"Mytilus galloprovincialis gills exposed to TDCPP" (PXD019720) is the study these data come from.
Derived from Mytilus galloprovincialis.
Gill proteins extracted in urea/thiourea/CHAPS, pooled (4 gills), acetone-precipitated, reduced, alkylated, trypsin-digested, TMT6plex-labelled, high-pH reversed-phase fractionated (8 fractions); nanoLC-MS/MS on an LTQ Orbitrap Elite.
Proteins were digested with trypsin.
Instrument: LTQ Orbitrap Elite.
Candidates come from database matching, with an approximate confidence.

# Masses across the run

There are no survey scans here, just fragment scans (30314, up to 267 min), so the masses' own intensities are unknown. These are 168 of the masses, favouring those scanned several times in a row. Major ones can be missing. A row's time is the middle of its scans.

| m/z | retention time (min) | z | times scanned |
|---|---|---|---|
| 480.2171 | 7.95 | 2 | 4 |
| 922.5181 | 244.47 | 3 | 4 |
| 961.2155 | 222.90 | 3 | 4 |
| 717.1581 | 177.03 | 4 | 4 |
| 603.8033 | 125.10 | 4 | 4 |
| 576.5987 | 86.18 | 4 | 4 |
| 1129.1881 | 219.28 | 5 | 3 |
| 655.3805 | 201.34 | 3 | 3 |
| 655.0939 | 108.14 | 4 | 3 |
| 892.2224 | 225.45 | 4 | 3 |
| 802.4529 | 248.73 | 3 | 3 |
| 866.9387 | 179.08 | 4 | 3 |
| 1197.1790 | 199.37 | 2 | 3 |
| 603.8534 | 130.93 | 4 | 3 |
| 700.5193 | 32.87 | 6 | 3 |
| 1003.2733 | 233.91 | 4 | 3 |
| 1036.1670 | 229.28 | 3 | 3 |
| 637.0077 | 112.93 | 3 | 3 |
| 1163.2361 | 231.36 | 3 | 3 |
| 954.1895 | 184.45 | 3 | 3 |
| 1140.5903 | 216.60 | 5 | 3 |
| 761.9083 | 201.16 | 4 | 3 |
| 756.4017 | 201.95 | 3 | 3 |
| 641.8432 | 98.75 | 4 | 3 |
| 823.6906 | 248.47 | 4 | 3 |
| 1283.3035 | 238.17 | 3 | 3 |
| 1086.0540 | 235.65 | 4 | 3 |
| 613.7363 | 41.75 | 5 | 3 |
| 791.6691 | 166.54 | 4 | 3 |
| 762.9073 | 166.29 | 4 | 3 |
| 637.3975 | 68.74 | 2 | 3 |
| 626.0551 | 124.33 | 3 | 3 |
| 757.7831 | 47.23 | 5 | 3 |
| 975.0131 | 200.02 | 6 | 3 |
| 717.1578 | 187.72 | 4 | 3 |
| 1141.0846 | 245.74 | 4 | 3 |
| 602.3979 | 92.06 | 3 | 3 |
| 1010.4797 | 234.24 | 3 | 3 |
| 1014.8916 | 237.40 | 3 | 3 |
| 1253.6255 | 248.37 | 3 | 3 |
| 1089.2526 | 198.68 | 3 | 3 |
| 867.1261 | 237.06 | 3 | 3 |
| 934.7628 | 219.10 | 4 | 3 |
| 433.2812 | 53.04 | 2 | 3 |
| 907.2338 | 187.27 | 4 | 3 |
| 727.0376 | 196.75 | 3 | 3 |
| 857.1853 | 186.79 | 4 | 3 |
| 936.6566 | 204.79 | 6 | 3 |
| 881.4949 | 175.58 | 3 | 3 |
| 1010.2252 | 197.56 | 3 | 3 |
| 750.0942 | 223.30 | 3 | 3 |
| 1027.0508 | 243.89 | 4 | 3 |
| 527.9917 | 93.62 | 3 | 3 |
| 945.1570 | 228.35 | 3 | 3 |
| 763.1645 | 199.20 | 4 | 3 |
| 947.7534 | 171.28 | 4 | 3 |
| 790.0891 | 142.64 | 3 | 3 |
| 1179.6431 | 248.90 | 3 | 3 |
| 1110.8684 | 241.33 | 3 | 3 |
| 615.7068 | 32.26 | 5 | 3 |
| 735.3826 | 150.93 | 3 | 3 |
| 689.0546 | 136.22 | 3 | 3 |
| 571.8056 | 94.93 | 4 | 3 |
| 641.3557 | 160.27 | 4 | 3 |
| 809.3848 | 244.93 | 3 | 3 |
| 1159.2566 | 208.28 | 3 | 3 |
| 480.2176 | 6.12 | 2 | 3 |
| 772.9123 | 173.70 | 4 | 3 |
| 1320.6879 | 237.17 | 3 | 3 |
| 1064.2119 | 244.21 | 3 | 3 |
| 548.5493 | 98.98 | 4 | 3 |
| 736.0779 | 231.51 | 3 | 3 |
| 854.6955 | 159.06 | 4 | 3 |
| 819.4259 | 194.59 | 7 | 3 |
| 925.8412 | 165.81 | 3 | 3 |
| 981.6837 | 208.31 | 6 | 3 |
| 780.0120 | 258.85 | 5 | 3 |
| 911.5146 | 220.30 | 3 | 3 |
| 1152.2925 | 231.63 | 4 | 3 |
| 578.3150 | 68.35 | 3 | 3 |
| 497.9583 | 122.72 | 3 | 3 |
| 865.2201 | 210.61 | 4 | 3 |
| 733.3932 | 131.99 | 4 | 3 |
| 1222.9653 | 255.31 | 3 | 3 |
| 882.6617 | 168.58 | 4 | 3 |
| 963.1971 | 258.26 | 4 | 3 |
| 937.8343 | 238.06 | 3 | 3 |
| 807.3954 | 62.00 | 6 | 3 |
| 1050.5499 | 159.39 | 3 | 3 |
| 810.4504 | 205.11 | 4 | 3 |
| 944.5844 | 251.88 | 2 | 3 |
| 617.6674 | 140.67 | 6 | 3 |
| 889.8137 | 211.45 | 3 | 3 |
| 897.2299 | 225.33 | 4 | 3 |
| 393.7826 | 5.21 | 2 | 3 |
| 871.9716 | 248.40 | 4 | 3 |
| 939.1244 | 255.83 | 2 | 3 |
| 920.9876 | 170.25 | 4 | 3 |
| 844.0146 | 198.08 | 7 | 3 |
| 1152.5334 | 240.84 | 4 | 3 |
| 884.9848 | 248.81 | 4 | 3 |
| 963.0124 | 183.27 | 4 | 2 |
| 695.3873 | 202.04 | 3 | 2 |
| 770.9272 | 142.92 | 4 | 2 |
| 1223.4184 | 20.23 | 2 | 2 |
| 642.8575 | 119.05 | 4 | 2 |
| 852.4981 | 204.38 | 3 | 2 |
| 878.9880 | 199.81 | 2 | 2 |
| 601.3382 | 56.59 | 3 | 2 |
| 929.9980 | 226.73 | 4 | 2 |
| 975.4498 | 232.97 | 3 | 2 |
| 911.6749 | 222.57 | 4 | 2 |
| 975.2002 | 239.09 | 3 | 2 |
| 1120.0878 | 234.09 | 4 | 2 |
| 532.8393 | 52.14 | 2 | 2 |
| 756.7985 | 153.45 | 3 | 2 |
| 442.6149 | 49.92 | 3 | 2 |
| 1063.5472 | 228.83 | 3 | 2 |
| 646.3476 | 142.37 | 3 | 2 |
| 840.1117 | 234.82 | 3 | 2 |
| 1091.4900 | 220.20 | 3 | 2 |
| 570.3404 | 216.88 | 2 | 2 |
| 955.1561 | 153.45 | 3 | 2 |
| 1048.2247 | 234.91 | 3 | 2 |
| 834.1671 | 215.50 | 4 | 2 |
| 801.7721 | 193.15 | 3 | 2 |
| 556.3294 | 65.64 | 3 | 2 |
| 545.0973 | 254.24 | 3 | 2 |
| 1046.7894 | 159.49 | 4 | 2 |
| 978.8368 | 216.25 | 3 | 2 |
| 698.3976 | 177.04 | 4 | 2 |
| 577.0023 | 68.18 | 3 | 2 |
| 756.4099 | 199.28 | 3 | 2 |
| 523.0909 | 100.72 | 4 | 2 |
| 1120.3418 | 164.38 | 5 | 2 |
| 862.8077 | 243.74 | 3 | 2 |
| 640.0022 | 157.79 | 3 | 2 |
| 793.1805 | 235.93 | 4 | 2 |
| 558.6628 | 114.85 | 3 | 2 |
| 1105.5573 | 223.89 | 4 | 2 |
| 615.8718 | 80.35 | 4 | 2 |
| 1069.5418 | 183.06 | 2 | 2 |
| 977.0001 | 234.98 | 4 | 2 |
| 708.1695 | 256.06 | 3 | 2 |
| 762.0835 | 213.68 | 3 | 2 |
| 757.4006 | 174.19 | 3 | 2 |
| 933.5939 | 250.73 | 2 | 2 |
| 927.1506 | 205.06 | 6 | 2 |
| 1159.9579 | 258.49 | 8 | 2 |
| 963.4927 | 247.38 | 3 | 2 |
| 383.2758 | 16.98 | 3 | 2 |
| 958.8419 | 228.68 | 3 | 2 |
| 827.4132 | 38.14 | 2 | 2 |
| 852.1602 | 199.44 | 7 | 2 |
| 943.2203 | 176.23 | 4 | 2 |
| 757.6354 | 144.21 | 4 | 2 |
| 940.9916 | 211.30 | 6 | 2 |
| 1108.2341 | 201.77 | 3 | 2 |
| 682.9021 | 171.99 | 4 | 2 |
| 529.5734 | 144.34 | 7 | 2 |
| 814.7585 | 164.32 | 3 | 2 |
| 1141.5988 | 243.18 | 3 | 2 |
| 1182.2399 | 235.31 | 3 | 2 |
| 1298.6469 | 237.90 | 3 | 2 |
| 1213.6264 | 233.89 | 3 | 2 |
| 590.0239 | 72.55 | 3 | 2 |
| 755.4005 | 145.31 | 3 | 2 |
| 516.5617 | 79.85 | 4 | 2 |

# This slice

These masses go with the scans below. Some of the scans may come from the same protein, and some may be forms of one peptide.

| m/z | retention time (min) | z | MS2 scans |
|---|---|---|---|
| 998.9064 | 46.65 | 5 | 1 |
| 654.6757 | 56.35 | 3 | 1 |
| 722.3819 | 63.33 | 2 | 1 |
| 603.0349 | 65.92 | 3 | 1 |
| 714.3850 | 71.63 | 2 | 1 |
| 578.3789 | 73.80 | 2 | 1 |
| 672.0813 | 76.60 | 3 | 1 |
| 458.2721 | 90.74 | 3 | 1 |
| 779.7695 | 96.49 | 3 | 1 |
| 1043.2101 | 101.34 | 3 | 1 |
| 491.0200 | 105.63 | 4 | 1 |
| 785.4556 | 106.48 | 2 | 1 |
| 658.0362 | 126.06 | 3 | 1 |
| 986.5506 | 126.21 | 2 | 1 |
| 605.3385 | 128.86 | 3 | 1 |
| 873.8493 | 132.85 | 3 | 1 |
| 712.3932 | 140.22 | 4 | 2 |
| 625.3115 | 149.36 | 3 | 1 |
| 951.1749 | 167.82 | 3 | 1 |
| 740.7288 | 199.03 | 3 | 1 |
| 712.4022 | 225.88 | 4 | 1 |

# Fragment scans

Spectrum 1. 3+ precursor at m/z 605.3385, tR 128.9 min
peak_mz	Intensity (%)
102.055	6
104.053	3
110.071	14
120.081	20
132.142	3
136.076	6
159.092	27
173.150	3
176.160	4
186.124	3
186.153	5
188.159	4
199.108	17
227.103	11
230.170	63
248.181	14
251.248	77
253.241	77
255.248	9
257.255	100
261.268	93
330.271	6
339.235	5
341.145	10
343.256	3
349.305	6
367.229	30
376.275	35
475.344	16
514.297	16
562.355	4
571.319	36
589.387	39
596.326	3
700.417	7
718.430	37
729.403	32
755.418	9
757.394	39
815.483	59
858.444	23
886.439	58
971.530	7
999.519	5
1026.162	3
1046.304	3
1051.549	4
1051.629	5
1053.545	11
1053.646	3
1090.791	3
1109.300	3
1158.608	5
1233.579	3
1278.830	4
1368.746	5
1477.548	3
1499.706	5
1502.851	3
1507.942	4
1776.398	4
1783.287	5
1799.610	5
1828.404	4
Fragment annotation: 376.275 = y1 +K[+229.1629], 475.344 = y2 +V, 589.387 = y3 +N, 718.430 = y4 +E, 815.483 = y5 +P, 367.229 = b1 +[+229.1629]-H, 514.297 = b2 +F, 571.319 = b3 +G, 757.394 = b4 +W, 886.439 = b5 +E, 999.519 = b6 +I, 700.417 = y4-H2O, 339.235 = a1, 729.403 = a4, 858.444 = a5, 971.530 = a6, 341.145 = PEN internal, 102.055 = immonium E, 110.071 = immonium H, 120.081 = immonium F, 159.092 = immonium W, 230.170 = whole tag
Putative peptide: [+229.1629]-HFGWEIPENVK[+229.1629]
Confidence: very strong
Protein: thioredoxin-disulfide reductase (NADPH) (MGAL_10B081828, A0A8B6BUY9)

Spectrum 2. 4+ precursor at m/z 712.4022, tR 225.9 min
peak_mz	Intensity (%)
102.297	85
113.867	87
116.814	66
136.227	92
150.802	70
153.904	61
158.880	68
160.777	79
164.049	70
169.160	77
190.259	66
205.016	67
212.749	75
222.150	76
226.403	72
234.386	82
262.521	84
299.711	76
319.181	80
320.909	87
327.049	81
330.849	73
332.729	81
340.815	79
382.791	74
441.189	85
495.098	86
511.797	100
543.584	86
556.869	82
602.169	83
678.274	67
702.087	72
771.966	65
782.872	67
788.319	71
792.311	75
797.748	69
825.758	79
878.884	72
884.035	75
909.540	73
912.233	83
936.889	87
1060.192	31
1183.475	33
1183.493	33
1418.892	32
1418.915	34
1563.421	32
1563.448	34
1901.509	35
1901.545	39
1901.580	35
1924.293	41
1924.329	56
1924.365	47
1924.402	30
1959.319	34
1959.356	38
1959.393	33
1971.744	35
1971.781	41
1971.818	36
Fragment annotation: no ion series assigned
Putative peptide: unassigned

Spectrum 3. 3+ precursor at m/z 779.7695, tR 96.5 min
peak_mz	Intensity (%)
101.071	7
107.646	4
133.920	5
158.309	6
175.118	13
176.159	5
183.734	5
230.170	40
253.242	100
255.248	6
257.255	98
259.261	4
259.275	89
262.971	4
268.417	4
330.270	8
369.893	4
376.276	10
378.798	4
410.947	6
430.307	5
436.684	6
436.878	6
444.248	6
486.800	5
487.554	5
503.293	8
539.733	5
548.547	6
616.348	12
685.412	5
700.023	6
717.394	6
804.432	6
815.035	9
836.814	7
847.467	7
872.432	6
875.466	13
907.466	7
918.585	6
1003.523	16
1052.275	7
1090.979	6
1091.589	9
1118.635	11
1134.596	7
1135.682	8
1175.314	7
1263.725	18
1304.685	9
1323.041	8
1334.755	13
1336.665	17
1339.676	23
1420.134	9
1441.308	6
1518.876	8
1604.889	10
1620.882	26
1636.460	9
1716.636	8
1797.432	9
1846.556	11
Fragment annotation: 175.118 = y1 +R, 503.293 = y4 +TNL, 1135.682 = y7 +QK[+229.1629]F, 1263.725 = y8 +Q, 1334.755 = y9 +A, 1620.882 = y12 +SAQ, 616.348 = b3 +[+42.0106]-TDK[+229.1629], 717.394 = b4 +T, 804.432 = b5 +S, 875.466 = b6 +A, 1003.523 = b7 +Q, 1118.635 = y7-NH3, 847.467 = a6, 101.071 = immonium Q, 230.170 = whole tag
Putative peptide: [+42.0106]-TDK[+229.1629]TSAQAQQK[+229.1629]FTNLR
Confidence: very strong
Protein: Centrosomal protein CEP135 (MGAL_10B079780, A0A8B6DNA3)

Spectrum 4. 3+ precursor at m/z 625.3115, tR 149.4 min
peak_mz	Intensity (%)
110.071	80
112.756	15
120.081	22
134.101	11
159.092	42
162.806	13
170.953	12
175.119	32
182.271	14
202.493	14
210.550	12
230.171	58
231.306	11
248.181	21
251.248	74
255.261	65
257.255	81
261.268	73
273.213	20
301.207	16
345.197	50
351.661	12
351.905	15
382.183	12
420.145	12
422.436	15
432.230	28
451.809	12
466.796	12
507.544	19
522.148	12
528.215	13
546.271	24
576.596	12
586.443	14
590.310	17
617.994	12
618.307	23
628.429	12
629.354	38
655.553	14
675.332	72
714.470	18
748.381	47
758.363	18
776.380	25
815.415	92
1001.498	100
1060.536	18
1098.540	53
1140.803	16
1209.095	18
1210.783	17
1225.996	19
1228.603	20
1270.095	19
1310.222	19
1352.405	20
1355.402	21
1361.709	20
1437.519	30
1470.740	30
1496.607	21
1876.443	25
Fragment annotation: 175.119 = y1 +R, 629.354 = y5, 815.415 = y7 +GE, 1001.498 = y8 +W, 1098.540 = y9 +P, 345.197 = b1 +[+229.1629]-N[+0.9840], 432.230 = b2 +S, 618.307 = b3 +W, 675.332 = b4 +G, 776.380 = b5 +T, 758.363 = b5-H2O, 590.310 = a3, 748.381 = a5, 110.071 = immonium H, 120.081 = immonium F, 159.092 = immonium W, 230.171 = whole tag
Putative peptide: [+229.1629]-N[+0.9840]SWGTPWGEHGFLR
Confidence: very strong
Protein: cathepsin X (MGAL_10B003539, A0A8B6BG46)

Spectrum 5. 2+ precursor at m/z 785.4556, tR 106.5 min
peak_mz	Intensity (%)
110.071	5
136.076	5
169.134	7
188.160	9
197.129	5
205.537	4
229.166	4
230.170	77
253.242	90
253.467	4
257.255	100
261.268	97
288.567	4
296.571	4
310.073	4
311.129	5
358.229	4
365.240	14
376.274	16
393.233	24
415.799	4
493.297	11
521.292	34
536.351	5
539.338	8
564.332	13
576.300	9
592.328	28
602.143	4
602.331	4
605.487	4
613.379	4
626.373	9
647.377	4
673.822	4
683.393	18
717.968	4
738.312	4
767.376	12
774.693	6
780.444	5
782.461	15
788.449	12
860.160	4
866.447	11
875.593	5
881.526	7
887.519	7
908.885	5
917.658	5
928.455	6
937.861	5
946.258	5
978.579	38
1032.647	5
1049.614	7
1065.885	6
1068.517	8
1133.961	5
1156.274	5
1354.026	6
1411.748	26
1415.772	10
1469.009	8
Fragment annotation: 376.274 = y1 +K[+229.1629], 539.338 = y2 +Y, 626.373 = y3 +S, 683.393 = y4 +G, 782.461 = y5 +V, 881.526 = y6 +V, 978.579 = y7 +P, 1049.614 = y8 +A, 393.233 = b1 +[+229.1629]-Y, 521.292 = b2 +Q, 592.328 = b3 +A, 788.449 = b5 +PV, 887.519 = b6 +V, 365.240 = a1, 493.297 = a2, 564.332 = a3, 136.076 = immonium Y, 230.170 = whole tag
Putative peptide: [+229.1629]-YQAPVVGSYK[+229.1629]
Confidence: very strong
Protein: Uncharacterized protein (MGAL_10B003274, A0A8B6EZW5)

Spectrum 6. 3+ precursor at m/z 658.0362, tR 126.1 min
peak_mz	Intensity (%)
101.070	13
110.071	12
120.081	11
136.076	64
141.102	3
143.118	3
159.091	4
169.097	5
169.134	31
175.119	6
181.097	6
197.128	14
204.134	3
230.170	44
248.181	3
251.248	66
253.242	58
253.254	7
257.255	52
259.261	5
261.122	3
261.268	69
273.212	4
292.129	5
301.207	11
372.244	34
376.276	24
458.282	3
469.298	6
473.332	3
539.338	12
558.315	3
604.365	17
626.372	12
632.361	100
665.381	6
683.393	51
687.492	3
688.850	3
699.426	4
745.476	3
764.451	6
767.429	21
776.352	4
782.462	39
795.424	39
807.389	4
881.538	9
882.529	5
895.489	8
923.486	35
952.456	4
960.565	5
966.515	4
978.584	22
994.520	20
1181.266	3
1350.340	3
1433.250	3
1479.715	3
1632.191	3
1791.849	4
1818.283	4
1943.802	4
Against scan 5, this peptide measures about 402.19 Da heavier. Shared peaks include that scan's y1, y2, y3, y4, y5, y6 and y7. Moved by the same mass: scan 5's b1 to 795.424 (b5 here), b2 to 923.486 (b6 here), b3 to 994.520 (b7 here).
Fragment annotation: 376.276 = y1 +K[+229.1629], 539.338 = y2 +Y, 626.372 = y3 +S, 683.393 = y4 +G, 782.462 = y5 +V, 881.538 = y6 +V, 978.584 = y7 +P, 301.207 = b1 +[+229.1629]-A, 372.244 = b2 +A, 469.298 = b3 +P, 632.361 = b4 +Y, 795.424 = b5 +Y, 923.486 = b6 +Q, 994.520 = b7 +A, 665.381 = y4-H2O, 764.451 = y5-H2O, 960.565 = y7-H2O, 273.212 = a1, 604.365 = a4, 767.429 = a5, 895.489 = a6, 141.102 = AP-CO internal, 169.097 = AP internal, 169.134 = PV-CO internal, 197.128 = PV internal, 261.122 = PY internal, 292.129 = YQ internal, 101.070 = immonium Q, 136.076 = immonium Y, 230.170 = whole tag
Putative peptide: [+229.1629]-AAPYYQAPVVGSYK[+229.1629]
Confidence: very strong
Protein: Uncharacterized protein (MGAL_10B003274, A0A8B6EZW5)

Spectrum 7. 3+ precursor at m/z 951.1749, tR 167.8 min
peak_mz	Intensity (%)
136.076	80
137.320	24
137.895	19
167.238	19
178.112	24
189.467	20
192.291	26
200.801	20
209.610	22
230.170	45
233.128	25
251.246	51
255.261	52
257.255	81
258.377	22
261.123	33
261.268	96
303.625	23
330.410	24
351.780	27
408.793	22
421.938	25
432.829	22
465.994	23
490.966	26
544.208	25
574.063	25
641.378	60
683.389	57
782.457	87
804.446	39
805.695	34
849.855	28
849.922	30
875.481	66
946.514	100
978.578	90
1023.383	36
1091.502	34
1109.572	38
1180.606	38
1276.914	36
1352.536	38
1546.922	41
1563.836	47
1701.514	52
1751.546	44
Relative to scan 6, this peptide measures about 879.42 Da heavier. The peaks in common include scan 6's y4, y5 and y7. Shifted by that mass: scan 6's b1 to 1180.606 (b10 here).
Fragment annotation: 683.389 = y4, 782.457 = y5 +V, 978.578 = y7 +PV, 641.378 = b5, 804.446 = b6 +Y, 875.481 = b7 +A, 946.514 = b8 +A, 1109.572 = b9 +Y, 1180.606 = b10 +A, 136.076 = immonium Y, 230.170 = whole tag
Putative peptide: [+229.1629]-GPSVAYAAYAAPYYQAPVVGSYK[+229.1629]
Confidence: strong
Protein: Uncharacterized protein (MGAL_10B003274, A0A8B6EZW5)

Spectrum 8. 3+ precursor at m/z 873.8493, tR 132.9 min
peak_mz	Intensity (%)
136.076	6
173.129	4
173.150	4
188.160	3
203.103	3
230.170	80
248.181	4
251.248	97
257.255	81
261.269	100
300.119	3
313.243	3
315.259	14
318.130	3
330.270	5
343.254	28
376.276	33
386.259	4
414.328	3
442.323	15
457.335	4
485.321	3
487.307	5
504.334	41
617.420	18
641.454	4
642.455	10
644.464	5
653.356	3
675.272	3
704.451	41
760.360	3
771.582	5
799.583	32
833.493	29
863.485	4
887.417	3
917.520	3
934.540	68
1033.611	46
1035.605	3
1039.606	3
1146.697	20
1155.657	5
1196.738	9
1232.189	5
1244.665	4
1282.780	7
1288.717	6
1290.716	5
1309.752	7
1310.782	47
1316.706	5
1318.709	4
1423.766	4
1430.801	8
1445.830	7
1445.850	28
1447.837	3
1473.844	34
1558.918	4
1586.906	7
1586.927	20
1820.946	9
Fragment annotation: 376.276 = y1 +K[+229.1629], 504.334 = y2 +Q, 617.420 = y3 +I, 704.451 = y4 +S, 833.493 = y5 +E, 934.540 = y6 +T, 1033.611 = y7 +V, 1146.697 = y8 +L, 1309.752 = y9 +Y, 1820.946 = y14, 343.254 = b1 +[+229.1629]-L, 442.323 = b2 +V, 799.583 = b3 +K[+229.1629], 1196.738 = b7, 1310.782 = b8 +N, 1473.844 = b9 +Y, 1586.927 = b10 +L, 487.307 = y2-NH3, 917.520 = y6-NH3, 315.259 = a1, 414.328 = a2, 771.582 = a3, 1282.780 = a8, 1445.850 = a9, 300.119 = TES-H2O internal, 318.130 = TES internal, 457.335 = VK[+229.1629] internal, 675.272 = PGNENY internal, 136.076 = immonium Y, 230.170 = whole tag
Putative peptide: [+229.1629]-LVK[+229.1629]PGNENYLVTESIQK[+229.1629]
Confidence: very strong
Protein: Peptidase M24 domain-containing protein (MGAL_10B088931, A0A8B6DFV3)

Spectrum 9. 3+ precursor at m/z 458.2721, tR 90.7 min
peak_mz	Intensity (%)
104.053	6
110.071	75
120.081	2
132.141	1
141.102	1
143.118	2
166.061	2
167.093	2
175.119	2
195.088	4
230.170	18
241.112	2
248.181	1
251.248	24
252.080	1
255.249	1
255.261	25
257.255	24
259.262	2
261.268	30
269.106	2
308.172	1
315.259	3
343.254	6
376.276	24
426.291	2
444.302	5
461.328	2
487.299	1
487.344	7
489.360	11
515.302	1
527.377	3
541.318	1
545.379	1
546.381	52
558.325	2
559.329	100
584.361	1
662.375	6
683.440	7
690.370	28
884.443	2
Fragment annotation: 376.276 = y1 +K[+229.1629], 489.360 = y2 +I, 546.381 = y3 +G, 683.440 = y4 +H, 343.254 = b1 +[+229.1629]-L, 444.302 = b2 +T, 559.329 = b3 +D, 690.370 = b4 +M, 884.443 = b6 +HG, 426.291 = b2-H2O, 541.318 = b3-H2O, 315.259 = a1, 662.375 = a4, 167.093 = HG-CO internal, 195.088 = HG internal, 241.112 = MH-CO internal, 269.106 = MH internal, 308.172 = HGI internal, 104.053 = immonium M, 110.071 = immonium H, 230.170 = whole tag
Putative peptide: [+229.1629]-LTDMHGIK[+229.1629]
Confidence: very strong
Protein: 3'(2'),5'-bisphosphate nucleotidase 1 (MGAL_10B044150, A0A8B6HIA5)

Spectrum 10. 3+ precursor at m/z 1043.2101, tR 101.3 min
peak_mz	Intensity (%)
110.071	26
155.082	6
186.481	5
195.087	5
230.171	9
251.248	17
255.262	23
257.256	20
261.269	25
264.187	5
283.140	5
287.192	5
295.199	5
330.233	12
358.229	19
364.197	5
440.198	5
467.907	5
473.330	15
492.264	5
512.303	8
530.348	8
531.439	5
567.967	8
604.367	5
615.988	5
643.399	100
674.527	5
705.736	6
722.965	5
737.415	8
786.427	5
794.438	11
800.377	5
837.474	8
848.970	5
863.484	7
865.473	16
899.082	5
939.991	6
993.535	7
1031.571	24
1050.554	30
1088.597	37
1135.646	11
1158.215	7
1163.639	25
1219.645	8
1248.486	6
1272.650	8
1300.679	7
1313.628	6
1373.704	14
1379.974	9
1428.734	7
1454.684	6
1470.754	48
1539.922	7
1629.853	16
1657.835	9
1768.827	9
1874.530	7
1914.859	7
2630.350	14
Fragment annotation: 473.330 = y2 +PK[+229.1629], 530.348 = y3 +G, 643.399 = y4 +P[+15.9949], 863.484 = y6 +GY, 1031.571 = y8 +PA, 1088.597 = y9 +G, 1219.645 = y10 +M, 1373.704 = y12 +GP, 1470.754 = y13 +P, 287.192 = b1 +[+229.1629]-G, 358.229 = b2 +A, 512.303 = b4 +PG, 737.415 = b6 +PQ, 794.438 = b7 +G, 865.473 = b8 +A, 993.535 = b9 +Q, 1050.554 = b10 +G, 1163.639 = b11 +L, 1300.679 = b12 +H, 330.233 = a2, 837.474 = a8, 1135.646 = a11, 155.082 = PG internal, 195.087 = HG internal, 283.140 = GPQ internal, 440.198 = PGPMG internal, 110.071 = immonium H, 230.171 = whole tag
Putative peptide: [+229.1629]-GAPGPQGAQGLHGATGAPGPMGPAGYP[+15.9949]GPK[+229.1629]
Confidence: very strong
Protein: Uncharacterized protein (MGAL_10B003274, A0A8B6EZW5)

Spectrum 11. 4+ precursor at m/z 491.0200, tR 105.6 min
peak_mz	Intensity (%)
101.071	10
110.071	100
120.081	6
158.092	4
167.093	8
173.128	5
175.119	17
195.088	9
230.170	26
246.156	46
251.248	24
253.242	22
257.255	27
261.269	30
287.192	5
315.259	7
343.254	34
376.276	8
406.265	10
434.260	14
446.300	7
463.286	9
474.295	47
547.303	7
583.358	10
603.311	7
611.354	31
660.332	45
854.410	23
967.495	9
Fragment annotation: 175.119 = y1 +R, 246.156 = y2 +A, 603.311 = y5 +LED, 660.332 = y6 +G, 854.410 = y8 +GH, 967.495 = y9 +L, 343.254 = b1 +[+229.1629]-L, 474.295 = b2 +M, 611.354 = b3 +H, 158.092 = y1-NH3, 315.259 = a1, 446.300 = a2, 583.358 = a3, 167.093 = GH-CO internal, 195.088 = GH internal, 101.071 = immonium Q, 110.071 = immonium H, 230.170 = whole tag
Putative peptide: [+229.1629]-LMHQAALLGHGLEDAR
Confidence: very strong
Protein: thioredoxin-disulfide reductase (NADPH) (MGAL_10B081828, A0A8B6BUY9)

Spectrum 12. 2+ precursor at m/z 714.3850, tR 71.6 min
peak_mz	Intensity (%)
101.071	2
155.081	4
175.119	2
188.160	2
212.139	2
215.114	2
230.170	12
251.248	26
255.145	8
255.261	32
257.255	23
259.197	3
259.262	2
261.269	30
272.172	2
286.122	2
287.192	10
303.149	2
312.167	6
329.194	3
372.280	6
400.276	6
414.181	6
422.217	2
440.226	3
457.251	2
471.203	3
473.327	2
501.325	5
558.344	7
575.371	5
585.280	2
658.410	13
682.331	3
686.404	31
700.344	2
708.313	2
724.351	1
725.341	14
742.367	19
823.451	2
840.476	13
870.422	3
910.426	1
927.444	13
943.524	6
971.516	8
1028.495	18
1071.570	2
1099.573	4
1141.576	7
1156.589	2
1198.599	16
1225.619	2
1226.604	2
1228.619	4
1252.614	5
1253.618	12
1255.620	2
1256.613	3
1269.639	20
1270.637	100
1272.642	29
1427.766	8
Fragment annotation: 175.119 = y1 +R, 272.172 = y2 +P, 329.194 = y3 +G, 457.251 = y4 +Q, 742.367 = y7 +PGM, 870.422 = y8 +Q, 927.444 = y9 +G, 1028.495 = y10 +T, 1141.576 = y11 +L, 287.192 = b1 +[+229.1629]-G, 400.276 = b2 +L, 501.325 = b3 +T, 558.344 = b4 +G, 686.404 = b5 +Q, 840.476 = b7 +PG, 971.516 = b8 +M, 1099.573 = b9 +Q, 1156.589 = b10 +G, 255.145 = y2-NH3, 312.167 = y3-NH3, 440.226 = y4-NH3, 725.341 = y7-NH3, 910.426 = y9-NH3, 823.451 = b7-NH3, 259.197 = a1, 372.280 = a2, 473.327 = a3, 658.410 = a5, 943.524 = a8, 1427.766 = parent, 286.122 = PGM internal, 414.181 = QPGM internal, 471.203 = PGMQG internal, 101.071 = immonium Q, 230.170 = whole tag
Putative peptide: [+229.1629]-GLTGQPGMQGPR
Confidence: very strong
Protein: Uncharacterized protein (MGAL_10B003274, A0A8B6EZW5)

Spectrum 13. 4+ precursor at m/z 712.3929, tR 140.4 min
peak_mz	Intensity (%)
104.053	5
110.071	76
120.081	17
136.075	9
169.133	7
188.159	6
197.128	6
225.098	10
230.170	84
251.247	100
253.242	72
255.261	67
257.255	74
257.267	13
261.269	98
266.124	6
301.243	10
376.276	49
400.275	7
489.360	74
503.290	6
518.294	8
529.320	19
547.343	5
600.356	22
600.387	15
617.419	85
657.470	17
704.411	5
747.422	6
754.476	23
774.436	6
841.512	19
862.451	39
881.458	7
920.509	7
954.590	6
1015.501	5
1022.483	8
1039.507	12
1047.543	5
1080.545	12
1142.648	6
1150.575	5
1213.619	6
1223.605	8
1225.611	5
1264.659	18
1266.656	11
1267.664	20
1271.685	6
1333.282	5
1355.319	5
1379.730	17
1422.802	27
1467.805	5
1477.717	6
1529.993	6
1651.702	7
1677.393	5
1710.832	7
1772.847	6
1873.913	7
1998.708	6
Fragment annotation: 376.276 = y1 +K[+229.1629], 489.360 = y2 +L, 617.419 = y3 +Q, 754.476 = y4 +H, 841.512 = y5 +S, 954.590 = y6 +L, 1142.648 = y8 +GM, 1271.685 = y9 +E, 1467.805 = y11 +PV, 400.275 = b2 +[+229.1629]-VA, 529.320 = b3 +E, 600.356 = b4 +A, 747.422 = b5 +F, 862.451 = b6 +D, 1022.483 = b7 +C[+57.0215], 1379.730 = b8 +K[+229.1629], 881.458 = b12²⁺, 600.387 = y3-NH3, 301.243 = a1, 104.053 = immonium M, 110.071 = immonium H, 120.081 = immonium F, 230.170 = whole tag
Putative peptide: [+229.1629]-VAEAFDC[+57.0215]K[+229.1629]PVEGMLSHQLK[+229.1629]
Confidence: very strong
Protein: Peptidase M24 domain-containing protein (MGAL_10B088931, A0A8B6DFV3)

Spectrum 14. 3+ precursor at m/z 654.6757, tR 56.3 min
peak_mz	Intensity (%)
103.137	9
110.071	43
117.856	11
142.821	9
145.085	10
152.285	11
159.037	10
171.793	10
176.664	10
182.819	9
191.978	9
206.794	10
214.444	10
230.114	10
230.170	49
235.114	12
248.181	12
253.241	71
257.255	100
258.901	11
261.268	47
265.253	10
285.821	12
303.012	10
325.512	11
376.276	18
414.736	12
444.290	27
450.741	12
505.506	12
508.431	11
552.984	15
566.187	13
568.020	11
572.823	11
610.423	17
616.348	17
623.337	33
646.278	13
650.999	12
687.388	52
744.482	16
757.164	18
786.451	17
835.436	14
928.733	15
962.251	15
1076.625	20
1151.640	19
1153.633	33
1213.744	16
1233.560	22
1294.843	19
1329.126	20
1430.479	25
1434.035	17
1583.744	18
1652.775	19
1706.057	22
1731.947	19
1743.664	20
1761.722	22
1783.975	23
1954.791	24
Fragment annotation: 376.276 = y1 +K[+229.1629], 623.337 = y3 +SC[+57.0215], 616.348 = b4, 687.388 = b5 +A, 786.451 = b6 +V, 110.071 = immonium H, 230.170 = whole tag
Putative peptide: [+229.1629]-ELSGAVSQGGSHSC[+57.0215]K[+229.1629]
Confidence: weak
Protein: Poly [ADP-ribose] polymerase (MGAL_10B051157, A0A8B6HQX7), if the peptide is right

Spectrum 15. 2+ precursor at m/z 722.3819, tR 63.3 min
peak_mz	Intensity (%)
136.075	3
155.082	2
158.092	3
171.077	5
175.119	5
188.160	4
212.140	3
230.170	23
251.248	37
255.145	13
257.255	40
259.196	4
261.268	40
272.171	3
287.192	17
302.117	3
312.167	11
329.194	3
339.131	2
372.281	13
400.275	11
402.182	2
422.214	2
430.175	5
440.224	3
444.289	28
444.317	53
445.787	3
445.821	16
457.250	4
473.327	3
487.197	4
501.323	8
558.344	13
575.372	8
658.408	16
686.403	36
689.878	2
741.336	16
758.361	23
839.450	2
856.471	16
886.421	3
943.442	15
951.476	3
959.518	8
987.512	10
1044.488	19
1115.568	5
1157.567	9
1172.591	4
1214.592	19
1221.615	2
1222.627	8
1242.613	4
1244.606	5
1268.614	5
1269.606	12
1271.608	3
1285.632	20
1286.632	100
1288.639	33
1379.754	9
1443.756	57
Against scan 12, this peptide measures about 15.99 Da heavier. Recurring here: scan 12's b2, b3, b4, b5, y1, y2, y3 and y4. Shifted by that mass: scan 12's b8 to 987.512, b9 to 1115.568, b10 to 1172.591, y7 to 758.361, y8 to 886.421.
Fragment annotation: 175.119 = y1 +R, 272.171 = y2 +P, 329.194 = y3 +G, 457.250 = y4 +Q, 758.361 = y7 +PGM[+15.9949], 886.421 = y8 +Q, 943.442 = y9 +G, 1044.488 = y10 +T, 1157.567 = y11 +L, 287.192 = b1 +[+229.1629]-G, 400.275 = b2 +L, 501.323 = b3 +T, 558.344 = b4 +G, 686.403 = b5 +Q, 987.512 = b8 +PGM[+15.9949], 1115.568 = b9 +Q, 1172.591 = b10 +G, 158.092 = y1-NH3, 255.145 = y2-NH3, 312.167 = y3-NH3, 440.224 = y4-NH3, 741.336 = y7-NH3, 259.196 = a1, 372.281 = a2, 473.327 = a3, 658.408 = a5, 959.518 = a8, 1443.756 = parent, 302.117 = PGM[+15.9949] internal, 430.175 = QPGM[+15.9949] internal, 487.197 = PGM[+15.9949]QG internal, 230.170 = whole tag
Putative peptide: [+229.1629]-GLTGQPGM[+15.9949]QGPR
Confidence: weak
Other candidates: [+229.1629]-GLTGQP[+15.9949]GMQGPR (weak)
The fragments leave the site open.
Protein: Uncharacterized protein (MGAL_10B003274, A0A8B6EZW5)

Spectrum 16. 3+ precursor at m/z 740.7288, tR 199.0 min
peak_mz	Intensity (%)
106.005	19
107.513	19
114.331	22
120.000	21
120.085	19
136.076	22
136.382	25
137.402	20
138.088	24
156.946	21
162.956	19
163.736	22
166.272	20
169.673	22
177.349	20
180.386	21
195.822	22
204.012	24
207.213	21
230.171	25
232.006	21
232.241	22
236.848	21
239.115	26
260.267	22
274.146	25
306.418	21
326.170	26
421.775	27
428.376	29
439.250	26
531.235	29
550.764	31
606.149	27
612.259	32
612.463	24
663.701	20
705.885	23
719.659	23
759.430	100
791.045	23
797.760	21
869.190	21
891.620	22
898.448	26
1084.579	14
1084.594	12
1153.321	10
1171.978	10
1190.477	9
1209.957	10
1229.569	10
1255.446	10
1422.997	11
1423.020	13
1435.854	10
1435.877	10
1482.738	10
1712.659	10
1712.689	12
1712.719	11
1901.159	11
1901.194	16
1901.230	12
Fragment annotation: 612.259 = y5, 759.430 = b5, 1084.594 = b8 +PVE, 136.076 = immonium Y, 230.171 = whole tag
Putative peptide: [+229.1629]-VIMGEPVEVVNVLYGC[+57.0215]GR
Confidence: weak
Protein: Multifunctional protein CAD (MGAL_10B027327, A0A8B6FPV1), if the peptide is right

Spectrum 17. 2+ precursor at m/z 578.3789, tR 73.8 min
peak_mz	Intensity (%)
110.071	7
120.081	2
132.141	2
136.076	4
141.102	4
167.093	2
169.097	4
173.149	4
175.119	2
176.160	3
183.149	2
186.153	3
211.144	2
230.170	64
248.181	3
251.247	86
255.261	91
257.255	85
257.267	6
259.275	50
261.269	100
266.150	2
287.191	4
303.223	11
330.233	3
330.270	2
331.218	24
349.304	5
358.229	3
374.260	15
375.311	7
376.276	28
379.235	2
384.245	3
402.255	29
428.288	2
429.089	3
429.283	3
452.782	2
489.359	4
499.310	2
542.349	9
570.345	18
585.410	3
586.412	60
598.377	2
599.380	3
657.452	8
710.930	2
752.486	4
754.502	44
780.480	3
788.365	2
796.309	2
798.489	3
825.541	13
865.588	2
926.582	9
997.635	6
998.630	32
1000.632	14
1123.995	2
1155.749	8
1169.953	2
Fragment annotation: 376.276 = y1 +K[+229.1629], 489.359 = y2 +L, 586.412 = y3 +P, 657.452 = y4 +A, 754.502 = y5 +P, 825.541 = y6 +A, 331.218 = b1 +[+229.1629]-T, 402.255 = b2 +A, 499.310 = b3 +P, 570.345 = b4 +A, 780.480 = b6 +PL, 384.245 = b2-H2O, 303.223 = a1, 374.260 = a2, 542.349 = a4, 752.486 = a6, 1155.749 = parent, 266.150 = PAP internal, 379.235 = PAPL internal, 230.170 = whole tag
Putative peptide: [+229.1629]-TAPAPLK[+229.1629]
Confidence: very strong
Protein: Uncharacterized protein (MGAL_10B003274, A0A8B6EZW5)

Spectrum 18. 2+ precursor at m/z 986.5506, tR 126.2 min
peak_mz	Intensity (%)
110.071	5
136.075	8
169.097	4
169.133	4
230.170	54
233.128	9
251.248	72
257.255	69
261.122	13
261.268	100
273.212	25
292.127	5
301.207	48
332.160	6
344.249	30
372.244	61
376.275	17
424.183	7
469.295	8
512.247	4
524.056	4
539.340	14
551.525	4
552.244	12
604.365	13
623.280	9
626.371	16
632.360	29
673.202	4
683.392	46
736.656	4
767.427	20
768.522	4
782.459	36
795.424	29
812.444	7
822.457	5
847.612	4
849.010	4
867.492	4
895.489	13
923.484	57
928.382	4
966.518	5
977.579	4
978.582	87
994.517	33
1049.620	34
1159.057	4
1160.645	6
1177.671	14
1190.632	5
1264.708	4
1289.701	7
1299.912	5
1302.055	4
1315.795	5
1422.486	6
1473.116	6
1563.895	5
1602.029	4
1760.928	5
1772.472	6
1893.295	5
Same neutral mass as scan 6, in a different charge state and at about the same time. Shared peaks include scan 6's b6, b7, y1, y2, y3, y4, y5 and y7.
Fragment annotation: 376.275 = y1 +K[+229.1629], 539.340 = y2 +Y, 626.371 = y3 +S, 683.392 = y4 +G, 782.459 = y5 +V, 978.582 = y7 +PV, 1049.620 = y8 +A, 1177.671 = y9 +Q, 301.207 = b1 +[+229.1629]-A, 372.244 = b2 +A, 469.295 = b3 +P, 632.360 = b4 +Y, 795.424 = b5 +Y, 923.484 = b6 +Q, 994.517 = b7 +A, 1190.632 = b9 +PV, 1289.701 = b10 +V, 1160.645 = y9-NH3, 273.212 = a1, 344.249 = a2, 604.365 = a4, 767.427 = a5, 895.489 = a6, 966.518 = a7, 169.097 = AP internal, 233.128 = PY-CO internal, 261.122 = PY internal, 292.127 = YQ internal, 332.160 = APY internal, 424.183 = PYY internal, 552.244 = PYYQ internal, 623.280 = PYYQA internal, 136.075 = immonium Y, 230.170 = whole tag
Putative peptide: [+229.1629]-AAPYYQAPVVGSYK[+229.1629]
Confidence: very strong
Protein: Uncharacterized protein (MGAL_10B003274, A0A8B6EZW5)

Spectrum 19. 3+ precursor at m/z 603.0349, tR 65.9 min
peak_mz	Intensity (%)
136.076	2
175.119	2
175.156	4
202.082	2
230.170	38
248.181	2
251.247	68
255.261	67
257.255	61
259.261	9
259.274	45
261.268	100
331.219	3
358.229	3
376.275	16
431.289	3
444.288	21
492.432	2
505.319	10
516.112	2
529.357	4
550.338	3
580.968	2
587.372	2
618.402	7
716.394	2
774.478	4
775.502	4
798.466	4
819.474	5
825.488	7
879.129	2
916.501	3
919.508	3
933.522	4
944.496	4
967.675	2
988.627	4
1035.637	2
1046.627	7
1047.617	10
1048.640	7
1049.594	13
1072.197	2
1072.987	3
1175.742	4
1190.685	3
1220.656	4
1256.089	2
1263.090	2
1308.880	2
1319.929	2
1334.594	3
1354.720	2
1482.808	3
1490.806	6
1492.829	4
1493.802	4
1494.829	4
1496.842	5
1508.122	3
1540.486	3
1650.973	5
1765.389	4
Fragment annotation: 376.275 = y1 +K[+229.1629], 505.319 = y2 +E, 618.402 = y3 +L, 819.474 = y5 +SN, 933.522 = y6 +N, 1220.656 = y9 +TSV, 775.502 = b3 +[+229.1629]-K[+229.1629]TS, 988.627 = b5 +VN, 916.501 = y6-NH3, 230.170 = whole tag
Putative peptide: [+229.1629]-K[+229.1629]TSVNSNLEK[+229.1629]
Confidence: strong
Protein: WH2 domain-containing protein (MGAL_10B007441, A0A8B6CZU1)

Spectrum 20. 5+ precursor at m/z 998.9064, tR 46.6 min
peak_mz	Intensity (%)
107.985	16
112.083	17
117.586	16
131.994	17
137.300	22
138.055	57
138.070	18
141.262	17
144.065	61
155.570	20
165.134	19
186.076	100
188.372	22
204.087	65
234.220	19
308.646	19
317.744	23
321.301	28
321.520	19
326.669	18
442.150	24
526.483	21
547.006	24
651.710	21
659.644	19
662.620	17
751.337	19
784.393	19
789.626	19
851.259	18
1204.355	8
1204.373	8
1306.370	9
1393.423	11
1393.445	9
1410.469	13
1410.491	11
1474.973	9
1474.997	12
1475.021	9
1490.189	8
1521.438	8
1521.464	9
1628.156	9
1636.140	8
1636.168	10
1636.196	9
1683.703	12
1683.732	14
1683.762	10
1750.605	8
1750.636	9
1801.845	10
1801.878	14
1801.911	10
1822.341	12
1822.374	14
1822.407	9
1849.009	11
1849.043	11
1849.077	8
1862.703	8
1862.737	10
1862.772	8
Fragment annotation: no ion series assigned
Putative peptide: no peptide assigned

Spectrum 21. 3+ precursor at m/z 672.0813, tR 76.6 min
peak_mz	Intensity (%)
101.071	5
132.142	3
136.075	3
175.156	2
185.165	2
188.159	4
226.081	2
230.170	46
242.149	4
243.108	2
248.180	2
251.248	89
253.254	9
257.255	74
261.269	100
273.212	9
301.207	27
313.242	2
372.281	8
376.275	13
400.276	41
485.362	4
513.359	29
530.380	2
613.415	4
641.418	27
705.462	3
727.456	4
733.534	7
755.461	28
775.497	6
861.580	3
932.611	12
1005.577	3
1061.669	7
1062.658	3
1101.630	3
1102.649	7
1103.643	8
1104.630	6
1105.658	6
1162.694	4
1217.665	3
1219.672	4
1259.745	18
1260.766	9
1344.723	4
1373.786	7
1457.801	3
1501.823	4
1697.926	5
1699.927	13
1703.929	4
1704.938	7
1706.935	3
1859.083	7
Fragment annotation: 376.275 = y1 +K[+229.1629], 733.534 = y2 +K[+229.1629], 1061.669 = y5 +EAQ, 301.207 = b1 +[+229.1629]-A, 400.276 = b2 +V, 513.359 = b3 +I, 641.418 = b4 +Q, 755.461 = b5 +N, 273.212 = a1, 372.281 = a2, 485.362 = a3, 101.071 = immonium Q, 230.170 = whole tag
Putative peptide: [+229.1629]-AVIQNPTEAQK[+229.1629]K[+229.1629]
Confidence: very strong
Protein: Peptidase M24 domain-containing protein (MGAL_10B088931, A0A8B6DFV3)

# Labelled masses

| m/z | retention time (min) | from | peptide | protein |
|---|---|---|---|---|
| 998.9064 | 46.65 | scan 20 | unassigned | - |
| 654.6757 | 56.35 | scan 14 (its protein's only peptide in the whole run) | [+229.1629]-ELSGAVSQGGSHSC[+57.0215]K[+229.1629] (uncertain) | Poly [ADP-ribose] polymerase (A0A8B6HQX7), if the peptide is right (rests on one peptide) |
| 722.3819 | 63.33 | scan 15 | [+229.1629]-GLTGQPGM[+15.9949]QGPR (site uncertain) | Uncharacterized protein (A0A8B6EZW5) |
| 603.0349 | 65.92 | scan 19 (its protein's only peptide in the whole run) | [+229.1629]-K[+229.1629]TSVNSNLEK[+229.1629] | WH2 domain-containing protein (A0A8B6CZU1) (rests on one peptide) |
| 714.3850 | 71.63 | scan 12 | [+229.1629]-GLTGQPGMQGPR | Uncharacterized protein (A0A8B6EZW5) |
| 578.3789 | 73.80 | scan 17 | [+229.1629]-TAPAPLK[+229.1629] | Uncharacterized protein (A0A8B6EZW5) |
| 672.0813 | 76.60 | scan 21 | [+229.1629]-AVIQNPTEAQK[+229.1629]K[+229.1629] | Peptidase M24 domain-containing protein (A0A8B6DFV3) |
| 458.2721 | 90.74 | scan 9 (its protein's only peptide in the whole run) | [+229.1629]-LTDMHGIK[+229.1629] | 3'(2'),5'-bisphosphate nucleotidase 1 (A0A8B6HIA5) (rests on one peptide) |
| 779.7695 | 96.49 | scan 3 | [+42.0106]-TDK[+229.1629]TSAQAQQK[+229.1629]FTNLR | Centrosomal protein CEP135 (A0A8B6DNA3) |
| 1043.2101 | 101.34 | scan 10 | [+229.1629]-GAPGPQGAQGLHGATGAPGPMGPAGYP[+15.9949]GPK[+229.1629] | Uncharacterized protein (A0A8B6EZW5) |
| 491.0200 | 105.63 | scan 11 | [+229.1629]-LMHQAALLGHGLEDAR | thioredoxin-disulfide reductase (NADPH) (A0A8B6BUY9) |
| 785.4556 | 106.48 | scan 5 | [+229.1629]-YQAPVVGSYK[+229.1629] | Uncharacterized protein (A0A8B6EZW5) |
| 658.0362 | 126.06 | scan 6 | [+229.1629]-AAPYYQAPVVGSYK[+229.1629] | Uncharacterized protein (A0A8B6EZW5) |
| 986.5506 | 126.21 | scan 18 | [+229.1629]-AAPYYQAPVVGSYK[+229.1629] | Uncharacterized protein (A0A8B6EZW5) |
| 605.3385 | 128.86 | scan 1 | [+229.1629]-HFGWEIPENVK[+229.1629] | thioredoxin-disulfide reductase (NADPH) (A0A8B6BUY9) |
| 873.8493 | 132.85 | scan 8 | [+229.1629]-LVK[+229.1629]PGNENYLVTESIQK[+229.1629] | Peptidase M24 domain-containing protein (A0A8B6DFV3) |
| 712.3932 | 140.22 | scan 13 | [+229.1629]-VAEAFDC[+57.0215]K[+229.1629]PVEGMLSHQLK[+229.1629] | Peptidase M24 domain-containing protein (A0A8B6DFV3) |
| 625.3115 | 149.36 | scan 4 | [+229.1629]-N[+0.9840]SWGTPWGEHGFLR | cathepsin X (A0A8B6BG46) |
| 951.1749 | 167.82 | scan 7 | [+229.1629]-GPSVAYAAYAAPYYQAPVVGSYK[+229.1629] | Uncharacterized protein (A0A8B6EZW5) |
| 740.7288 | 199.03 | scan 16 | [+229.1629]-VIMGEPVEVVNVLYGC[+57.0215]GR (uncertain) | Multifunctional protein CAD (A0A8B6FPV1), if the peptide is right |
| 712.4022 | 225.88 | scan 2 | unassigned | - |

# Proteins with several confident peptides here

- Scans 1 and 11: 2 peptides of thioredoxin-disulfide reductase (NADPH) (MGAL_10B081828, A0A8B6BUY9). These scans cover residues 169-195 of its 598 residues.
- Scans 5, 6, 7, 10, 12, 15, 17 and 18: 6 peptides of Uncharacterized protein (MGAL_10B003274, A0A8B6EZW5). These scans cover residues 108-119, 216-245 and 258-287 of its 288 residues.
- Scans 8, 13 and 21: 3 peptides of Peptidase M24 domain-containing protein (MGAL_10B088931, A0A8B6DFV3). These scans cover residues 155-190 and 199-210 of its 387 residues.